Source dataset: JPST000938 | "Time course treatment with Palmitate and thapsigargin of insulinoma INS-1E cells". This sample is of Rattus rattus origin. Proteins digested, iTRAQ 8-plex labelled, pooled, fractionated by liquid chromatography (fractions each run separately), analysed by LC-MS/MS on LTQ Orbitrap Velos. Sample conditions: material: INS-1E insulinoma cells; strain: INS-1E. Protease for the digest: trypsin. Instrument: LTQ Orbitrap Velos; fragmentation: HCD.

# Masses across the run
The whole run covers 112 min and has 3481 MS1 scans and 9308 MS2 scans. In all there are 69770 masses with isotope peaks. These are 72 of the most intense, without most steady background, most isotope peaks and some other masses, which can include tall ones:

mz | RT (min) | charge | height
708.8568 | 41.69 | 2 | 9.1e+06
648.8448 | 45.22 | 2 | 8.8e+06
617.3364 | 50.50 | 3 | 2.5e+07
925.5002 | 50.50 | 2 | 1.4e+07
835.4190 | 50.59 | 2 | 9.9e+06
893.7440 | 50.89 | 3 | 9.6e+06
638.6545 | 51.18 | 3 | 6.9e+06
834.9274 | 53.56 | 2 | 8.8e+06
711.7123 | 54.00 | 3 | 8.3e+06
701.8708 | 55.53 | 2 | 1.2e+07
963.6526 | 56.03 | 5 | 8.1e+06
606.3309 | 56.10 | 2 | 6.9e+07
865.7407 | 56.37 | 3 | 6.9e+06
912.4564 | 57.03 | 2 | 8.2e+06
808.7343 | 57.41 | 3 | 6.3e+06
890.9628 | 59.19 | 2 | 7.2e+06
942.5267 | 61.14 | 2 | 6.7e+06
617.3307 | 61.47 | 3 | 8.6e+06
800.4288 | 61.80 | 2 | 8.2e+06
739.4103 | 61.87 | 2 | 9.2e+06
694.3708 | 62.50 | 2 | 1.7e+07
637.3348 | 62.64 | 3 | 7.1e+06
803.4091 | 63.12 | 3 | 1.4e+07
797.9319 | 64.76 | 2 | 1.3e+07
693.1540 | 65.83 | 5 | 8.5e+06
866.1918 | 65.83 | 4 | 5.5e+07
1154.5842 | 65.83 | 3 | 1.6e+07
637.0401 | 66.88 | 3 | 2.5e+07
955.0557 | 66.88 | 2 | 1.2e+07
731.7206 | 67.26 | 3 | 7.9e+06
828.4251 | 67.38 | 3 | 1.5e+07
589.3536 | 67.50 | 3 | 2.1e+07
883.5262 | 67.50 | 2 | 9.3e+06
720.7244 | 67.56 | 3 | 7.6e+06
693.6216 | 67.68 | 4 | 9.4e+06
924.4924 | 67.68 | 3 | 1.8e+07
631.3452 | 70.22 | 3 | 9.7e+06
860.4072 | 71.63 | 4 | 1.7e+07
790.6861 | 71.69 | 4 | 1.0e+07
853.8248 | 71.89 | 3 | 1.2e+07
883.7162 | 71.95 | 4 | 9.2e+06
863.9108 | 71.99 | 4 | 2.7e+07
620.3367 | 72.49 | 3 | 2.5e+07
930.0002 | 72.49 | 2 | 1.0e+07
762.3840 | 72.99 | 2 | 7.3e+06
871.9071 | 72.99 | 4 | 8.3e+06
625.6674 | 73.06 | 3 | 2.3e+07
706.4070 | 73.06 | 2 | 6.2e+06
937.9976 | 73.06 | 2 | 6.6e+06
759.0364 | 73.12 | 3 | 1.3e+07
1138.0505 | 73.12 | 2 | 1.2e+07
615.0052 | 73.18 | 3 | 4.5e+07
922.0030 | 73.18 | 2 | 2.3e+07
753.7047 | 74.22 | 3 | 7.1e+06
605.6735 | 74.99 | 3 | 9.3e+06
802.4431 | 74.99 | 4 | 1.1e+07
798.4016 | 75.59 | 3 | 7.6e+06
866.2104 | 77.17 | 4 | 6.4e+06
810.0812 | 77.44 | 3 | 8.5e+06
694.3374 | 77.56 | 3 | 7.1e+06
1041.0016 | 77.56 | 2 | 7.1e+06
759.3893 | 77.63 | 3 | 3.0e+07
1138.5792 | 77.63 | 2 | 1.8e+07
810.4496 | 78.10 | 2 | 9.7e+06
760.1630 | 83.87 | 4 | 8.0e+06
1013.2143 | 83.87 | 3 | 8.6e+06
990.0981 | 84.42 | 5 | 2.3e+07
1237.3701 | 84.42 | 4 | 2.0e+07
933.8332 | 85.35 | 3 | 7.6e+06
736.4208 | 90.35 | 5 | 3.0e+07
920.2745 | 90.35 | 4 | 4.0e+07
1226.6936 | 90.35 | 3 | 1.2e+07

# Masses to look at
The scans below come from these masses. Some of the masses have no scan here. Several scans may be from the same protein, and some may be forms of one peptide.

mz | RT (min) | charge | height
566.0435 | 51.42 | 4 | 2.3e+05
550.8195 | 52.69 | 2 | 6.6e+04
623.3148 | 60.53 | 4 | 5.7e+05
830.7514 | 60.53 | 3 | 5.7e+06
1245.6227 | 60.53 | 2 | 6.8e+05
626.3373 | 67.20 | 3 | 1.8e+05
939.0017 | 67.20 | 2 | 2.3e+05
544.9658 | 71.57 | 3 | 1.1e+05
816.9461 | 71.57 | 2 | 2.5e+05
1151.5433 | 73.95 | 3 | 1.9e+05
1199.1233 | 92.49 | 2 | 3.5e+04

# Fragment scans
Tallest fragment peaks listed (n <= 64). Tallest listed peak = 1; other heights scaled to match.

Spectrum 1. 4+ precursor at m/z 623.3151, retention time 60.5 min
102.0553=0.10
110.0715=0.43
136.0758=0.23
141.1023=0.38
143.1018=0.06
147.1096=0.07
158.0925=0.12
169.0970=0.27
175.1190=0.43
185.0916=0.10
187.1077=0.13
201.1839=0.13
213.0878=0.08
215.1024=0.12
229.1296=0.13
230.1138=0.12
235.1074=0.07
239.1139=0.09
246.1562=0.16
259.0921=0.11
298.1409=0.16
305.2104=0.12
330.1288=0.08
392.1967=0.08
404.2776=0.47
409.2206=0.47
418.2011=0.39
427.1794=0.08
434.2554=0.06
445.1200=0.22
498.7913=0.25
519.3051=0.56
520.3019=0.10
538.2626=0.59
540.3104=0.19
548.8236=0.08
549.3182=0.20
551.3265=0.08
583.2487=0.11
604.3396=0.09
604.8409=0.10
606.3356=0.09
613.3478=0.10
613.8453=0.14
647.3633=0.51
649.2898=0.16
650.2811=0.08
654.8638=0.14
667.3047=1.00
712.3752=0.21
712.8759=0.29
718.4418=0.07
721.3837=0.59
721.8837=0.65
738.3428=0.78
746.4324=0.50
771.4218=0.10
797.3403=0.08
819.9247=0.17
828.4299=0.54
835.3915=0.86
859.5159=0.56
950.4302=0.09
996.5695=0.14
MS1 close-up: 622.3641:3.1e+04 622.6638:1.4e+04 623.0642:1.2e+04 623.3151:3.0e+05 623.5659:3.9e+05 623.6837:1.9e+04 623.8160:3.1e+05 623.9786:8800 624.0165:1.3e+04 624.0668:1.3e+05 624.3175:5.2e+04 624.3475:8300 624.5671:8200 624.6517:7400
Top candidate: [iTRAQ8plex]-VDQVLHTQTDVDPAEEYAR [confident, 99%]
Protein: Thimet oligopeptidase (Thop1, P24155, Rattus norvegicus)
Fragment matches: imm E at 102.0553, imm H at 110.0715, imm Y at 136.0758, internal PA-CO at 141.1023, y1-NH3 at 158.0925, internal PA at 169.0970, y1 at 175.1190, internal DP-CO at 185.0916, internal DV-CO at 187.1077, internal DP at 213.0878, internal DV at 215.1024, y2-NH3 at 229.1296, internal TQ at 230.1138, internal YA at 235.1074, internal HT at 239.1139, y2 at 246.1562, internal EE at 259.0921, internal PAE at 298.1409, whole tag at 305.2104, internal DVD at 330.1288, y3-NH3 at 392.1967, b1 at 404.2776, y3 at 409.2206, y7^2+ at 418.2011, internal DVDP at 427.1794, b6^2+ at 498.7913, b2 at 519.3051, b2 isotope at 520.3019, y4 at 538.2626, b7-H2O^2+ at 540.3104, b7^2+ at 549.3182, b8-H2O^2+ at 604.3396, b8-NH3^2+ at 604.8409, b8^2+ at 613.3478, b8^2+ isotope at 613.8453, b3 at 647.3633, y5-H2O at 649.2898, y5-NH3 at 650.2811, b9-H2O^2+ at 654.8638, y5 at 667.3047, b10-H2O^2+ at 712.3752, b10-NH3^2+ at 712.8759, a4 at 718.4418, b10^2+ at 721.3837, b10^2+ isotope at 721.8837, y6 at 738.3428, b4 at 746.4324, b12-NH3^2+ at 819.9247, b12^2+ at 828.4299, y7 at 835.3915, b5 at 859.5159, y8 at 950.4302, b6 at 996.5695

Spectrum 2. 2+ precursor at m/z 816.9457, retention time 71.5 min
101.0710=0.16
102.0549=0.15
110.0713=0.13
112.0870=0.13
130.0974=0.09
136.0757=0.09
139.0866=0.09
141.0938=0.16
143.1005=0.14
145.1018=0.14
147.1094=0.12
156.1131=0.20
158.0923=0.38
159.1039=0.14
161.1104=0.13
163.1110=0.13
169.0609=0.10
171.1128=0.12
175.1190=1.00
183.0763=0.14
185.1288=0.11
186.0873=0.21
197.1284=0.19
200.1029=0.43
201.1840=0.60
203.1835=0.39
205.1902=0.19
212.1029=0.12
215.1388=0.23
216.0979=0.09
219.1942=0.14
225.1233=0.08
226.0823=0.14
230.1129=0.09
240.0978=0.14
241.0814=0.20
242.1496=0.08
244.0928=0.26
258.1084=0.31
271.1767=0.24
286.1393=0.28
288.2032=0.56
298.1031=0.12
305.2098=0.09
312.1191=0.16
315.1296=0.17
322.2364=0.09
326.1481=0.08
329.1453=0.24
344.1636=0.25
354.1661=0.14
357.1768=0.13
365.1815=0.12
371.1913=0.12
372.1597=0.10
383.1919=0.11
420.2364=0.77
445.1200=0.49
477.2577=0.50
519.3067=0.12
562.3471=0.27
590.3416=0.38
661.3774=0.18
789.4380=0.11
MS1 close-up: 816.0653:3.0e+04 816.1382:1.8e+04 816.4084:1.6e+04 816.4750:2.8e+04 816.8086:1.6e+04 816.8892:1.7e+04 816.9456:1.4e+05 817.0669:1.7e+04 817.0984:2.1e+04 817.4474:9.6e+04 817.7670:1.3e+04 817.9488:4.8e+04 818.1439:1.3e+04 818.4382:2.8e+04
Top candidate: [iTRAQ8plex]-DGLAQELANEIR [confident, 99%]
Protein: Rho GTPase-activating protein 5 (Arhgap5, A6HBI5, Rattus norvegicus)
Fragment matches: imm Q at 101.0710, imm E at 102.0549, imm R-NH3 at 112.0870, y1-NH3 at 158.0923, y1 at 175.1190, internal GLA at 242.1496, y2-NH3 at 271.1767, y2 at 288.2032, whole tag at 305.2098, internal ANE at 315.1296, internal AQE at 329.1453, internal NEI at 357.1768, internal QEL at 371.1913, b1 at 420.2364, b2 at 477.2577, a3 at 562.3471, b3 at 590.3416, b4 at 661.3774, b5 at 789.4380

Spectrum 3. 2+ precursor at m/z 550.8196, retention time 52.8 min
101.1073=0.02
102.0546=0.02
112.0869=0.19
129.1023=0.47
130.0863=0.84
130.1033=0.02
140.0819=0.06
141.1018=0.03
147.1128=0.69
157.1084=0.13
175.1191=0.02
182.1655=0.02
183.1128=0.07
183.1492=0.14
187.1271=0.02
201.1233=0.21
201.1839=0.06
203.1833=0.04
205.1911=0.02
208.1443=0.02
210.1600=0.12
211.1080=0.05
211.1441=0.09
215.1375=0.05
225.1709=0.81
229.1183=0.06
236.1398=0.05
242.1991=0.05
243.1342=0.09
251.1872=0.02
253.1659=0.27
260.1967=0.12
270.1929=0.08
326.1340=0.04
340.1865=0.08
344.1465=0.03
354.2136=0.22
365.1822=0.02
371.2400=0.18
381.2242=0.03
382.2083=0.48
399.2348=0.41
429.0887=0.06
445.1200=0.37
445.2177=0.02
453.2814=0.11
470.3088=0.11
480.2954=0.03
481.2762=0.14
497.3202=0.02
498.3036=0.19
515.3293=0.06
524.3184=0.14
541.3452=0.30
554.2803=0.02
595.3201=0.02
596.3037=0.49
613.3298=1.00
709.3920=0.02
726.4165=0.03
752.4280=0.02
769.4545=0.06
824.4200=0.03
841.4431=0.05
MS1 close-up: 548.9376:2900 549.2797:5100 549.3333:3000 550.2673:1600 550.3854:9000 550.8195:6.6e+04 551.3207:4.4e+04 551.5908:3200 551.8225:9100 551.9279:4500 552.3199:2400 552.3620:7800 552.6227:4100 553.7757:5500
Top candidate: not identified

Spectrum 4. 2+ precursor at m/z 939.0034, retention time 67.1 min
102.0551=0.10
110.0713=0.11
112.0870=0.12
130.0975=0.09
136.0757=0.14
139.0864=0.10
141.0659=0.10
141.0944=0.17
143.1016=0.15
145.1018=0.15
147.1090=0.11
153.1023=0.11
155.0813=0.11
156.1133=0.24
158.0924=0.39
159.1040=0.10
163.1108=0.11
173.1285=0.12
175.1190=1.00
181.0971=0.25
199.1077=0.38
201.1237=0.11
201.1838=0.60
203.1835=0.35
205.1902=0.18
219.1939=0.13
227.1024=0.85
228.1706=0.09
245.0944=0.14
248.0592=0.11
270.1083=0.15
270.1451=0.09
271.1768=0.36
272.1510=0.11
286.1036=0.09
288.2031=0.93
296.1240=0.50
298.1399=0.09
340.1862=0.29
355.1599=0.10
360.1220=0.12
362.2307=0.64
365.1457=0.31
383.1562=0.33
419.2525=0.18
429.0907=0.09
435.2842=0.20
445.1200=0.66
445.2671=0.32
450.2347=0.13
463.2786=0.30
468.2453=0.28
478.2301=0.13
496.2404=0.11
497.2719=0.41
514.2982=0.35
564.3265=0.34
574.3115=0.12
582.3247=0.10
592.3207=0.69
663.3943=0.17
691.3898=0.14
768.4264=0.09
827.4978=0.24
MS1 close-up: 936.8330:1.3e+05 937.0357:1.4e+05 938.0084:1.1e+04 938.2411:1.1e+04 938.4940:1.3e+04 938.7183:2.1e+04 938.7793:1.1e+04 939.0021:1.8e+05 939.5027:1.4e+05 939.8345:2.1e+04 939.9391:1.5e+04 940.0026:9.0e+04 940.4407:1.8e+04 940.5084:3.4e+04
Top candidate: [iTRAQ8plex]-GTEVPM[Oxidation]DSLIPELR [confident, 99%]
Protein: ST18 C2H2C-type zinc finger transcription factor (St18, D3ZTP6, Rattus norvegicus)
Fragment matches: imm E at 102.0551, imm R-NH3 at 112.0870, y1-NH3 at 158.0924, internal SL-CO at 173.1285, y1 at 175.1190, internal PE-CO at 199.1077, internal SL at 201.1237, internal PE at 227.1024, internal PM[Oxidation] at 245.0944, y2-NH3 at 271.1768, y2 at 288.2031, internal IPE at 340.1862, internal PM[Oxidation]D at 360.1220, b1 at 362.2307, a2 at 435.2842, b2-H2O at 445.2671, b2 at 463.2786, y4-NH3 at 497.2719, y4 at 514.2982, a3 at 564.3265, b3-H2O at 574.3115, b3 at 592.3207, a4 at 663.3943, b4 at 691.3898, y7 at 827.4978

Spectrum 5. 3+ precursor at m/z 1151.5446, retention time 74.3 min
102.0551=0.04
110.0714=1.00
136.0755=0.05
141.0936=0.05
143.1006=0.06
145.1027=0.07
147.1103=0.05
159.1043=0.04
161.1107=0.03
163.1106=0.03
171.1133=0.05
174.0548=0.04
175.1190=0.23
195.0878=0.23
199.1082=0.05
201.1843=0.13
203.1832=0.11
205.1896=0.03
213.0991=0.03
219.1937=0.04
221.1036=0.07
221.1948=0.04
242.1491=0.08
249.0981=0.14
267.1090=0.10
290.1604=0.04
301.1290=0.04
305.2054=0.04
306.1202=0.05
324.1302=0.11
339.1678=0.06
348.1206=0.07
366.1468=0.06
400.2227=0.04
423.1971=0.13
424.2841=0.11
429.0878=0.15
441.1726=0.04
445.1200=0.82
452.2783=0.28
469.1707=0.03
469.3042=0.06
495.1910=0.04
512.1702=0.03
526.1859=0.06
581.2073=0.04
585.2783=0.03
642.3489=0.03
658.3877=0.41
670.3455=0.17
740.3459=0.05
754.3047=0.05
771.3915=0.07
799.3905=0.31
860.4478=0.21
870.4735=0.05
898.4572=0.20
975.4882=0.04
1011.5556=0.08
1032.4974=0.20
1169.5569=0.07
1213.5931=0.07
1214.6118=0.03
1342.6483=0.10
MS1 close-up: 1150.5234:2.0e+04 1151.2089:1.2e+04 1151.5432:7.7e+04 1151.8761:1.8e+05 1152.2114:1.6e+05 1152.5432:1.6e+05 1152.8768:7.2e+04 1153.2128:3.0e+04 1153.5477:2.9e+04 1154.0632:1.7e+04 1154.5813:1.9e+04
Top candidate: [iTRAQ8plex]-FW[Dioxidation]EVISDEHGIDPTGTYHGDSDLQLER [fairly confident, 90%]
Protein: Tubulin beta-4B chain (Tubb4b, Q6P9T8, Rattus norvegicus)
Fragment matches: imm E at 102.0551, imm H at 110.0714, imm Y at 136.0755, internal GI at 171.1133, y1 at 175.1190, internal HG at 195.0878, internal PT at 199.1082, internal LQ at 242.1491, internal EH-H2O at 249.0981, internal EH at 267.1090, internal YH at 301.1290, internal EHG-H2O at 306.1202, internal EHG at 324.1302, internal W[Dioxidation]E at 348.1206, y3-NH3 at 400.2227, internal HGID at 423.1971, a1 at 424.2841, b1 at 452.2783, internal SDEH at 469.1707, y10^2+ at 585.2783, a2 at 642.3489, y5 at 658.3877, b2 at 670.3455, b9^2+ at 740.3459, a3 at 771.3915, b3 at 799.3905, y7 at 860.4478, a4 at 870.4735, b4 at 898.4572, y8 at 975.4882, b5 at 1011.5556, y9 at 1032.4974, y10 at 1169.5569, b7 at 1213.5931, b7 isotope at 1214.6118, b8 at 1342.6483

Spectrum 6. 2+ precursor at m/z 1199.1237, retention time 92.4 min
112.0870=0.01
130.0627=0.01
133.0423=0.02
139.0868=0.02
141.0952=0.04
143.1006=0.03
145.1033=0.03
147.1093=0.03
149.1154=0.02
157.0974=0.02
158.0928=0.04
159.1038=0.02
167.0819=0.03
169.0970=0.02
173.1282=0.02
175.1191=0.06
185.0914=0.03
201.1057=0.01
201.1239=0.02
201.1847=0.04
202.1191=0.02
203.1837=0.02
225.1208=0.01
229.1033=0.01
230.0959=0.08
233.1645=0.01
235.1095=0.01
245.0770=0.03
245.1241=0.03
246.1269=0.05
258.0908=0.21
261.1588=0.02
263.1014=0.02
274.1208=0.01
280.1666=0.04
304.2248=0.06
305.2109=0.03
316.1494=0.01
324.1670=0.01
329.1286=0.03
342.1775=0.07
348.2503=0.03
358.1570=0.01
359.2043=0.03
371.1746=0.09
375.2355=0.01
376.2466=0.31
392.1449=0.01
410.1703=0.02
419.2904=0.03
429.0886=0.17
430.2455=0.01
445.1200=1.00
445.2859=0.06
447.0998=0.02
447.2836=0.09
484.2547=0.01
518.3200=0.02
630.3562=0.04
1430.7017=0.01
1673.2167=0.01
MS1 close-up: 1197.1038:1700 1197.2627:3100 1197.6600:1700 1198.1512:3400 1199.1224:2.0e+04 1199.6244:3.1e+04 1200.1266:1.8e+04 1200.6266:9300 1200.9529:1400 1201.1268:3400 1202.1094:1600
Top candidate: [iTRAQ8plex]-AAAPC[Carbamidomethyl]IIFFDELDSLAPSR [fairly confident, 90%]
Protein: Peroxisomal ATPase PEX6 (Pex6, P54777, Rattus norvegicus)
Fragment matches: imm R-NH3 at 112.0870, imm C(cam) at 133.0423, y1-NH3 at 158.0928, y1 at 175.1191, y2-NH3 at 245.1241, whole tag at 305.2109, internal LDS at 316.1494, internal APC[Carbamidomethyl] at 329.1286, y3-NH3 at 342.1775, a1 at 348.2503, internal DEL at 358.1570, y3 at 359.2043, internal PC[Carbamidomethyl]I at 371.1746, b1 at 376.2466, internal FDE at 392.1449, internal FFD at 410.1703, a2 at 419.2904, y4 at 430.2455, b2 at 447.2836, internal PC[Carbamidomethyl]II at 484.2547, b3 at 518.3200, y6 at 630.3562

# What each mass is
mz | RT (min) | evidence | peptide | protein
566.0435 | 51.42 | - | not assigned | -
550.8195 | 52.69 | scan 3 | not assigned | -
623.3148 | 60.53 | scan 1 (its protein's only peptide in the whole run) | [iTRAQ8plex]-VDQVLHTQTDVDPAEEYAR | Thop1 (rests on one peptide)
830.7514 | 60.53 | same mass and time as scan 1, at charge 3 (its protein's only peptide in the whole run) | [iTRAQ8plex]-VDQVLHTQTDVDPAEEYAR | Thop1 (rests on one peptide)
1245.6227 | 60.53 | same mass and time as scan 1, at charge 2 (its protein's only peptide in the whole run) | [iTRAQ8plex]-VDQVLHTQTDVDPAEEYAR | Thop1 (rests on one peptide)
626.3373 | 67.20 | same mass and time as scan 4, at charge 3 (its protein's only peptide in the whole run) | [iTRAQ8plex]-GTEVPM[Oxidation]DSLIPELR | St18 (rests on one peptide)
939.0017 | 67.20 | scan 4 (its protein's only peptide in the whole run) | [iTRAQ8plex]-GTEVPM[Oxidation]DSLIPELR | St18 (rests on one peptide)
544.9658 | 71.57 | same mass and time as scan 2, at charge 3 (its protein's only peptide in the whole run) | [iTRAQ8plex]-DGLAQELANEIR | Arhgap5 (rests on one peptide)
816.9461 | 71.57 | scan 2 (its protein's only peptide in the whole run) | [iTRAQ8plex]-DGLAQELANEIR | Arhgap5 (rests on one peptide)
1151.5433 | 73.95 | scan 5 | [iTRAQ8plex]-FW[Dioxidation]EVISDEHGIDPTGTYHGDSDLQLER | Tubb4b
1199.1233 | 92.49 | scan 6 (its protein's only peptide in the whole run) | [iTRAQ8plex]-AAAPC[Carbamidomethyl]IIFFDELDSLAPSR | Pex6 (rests on one peptide)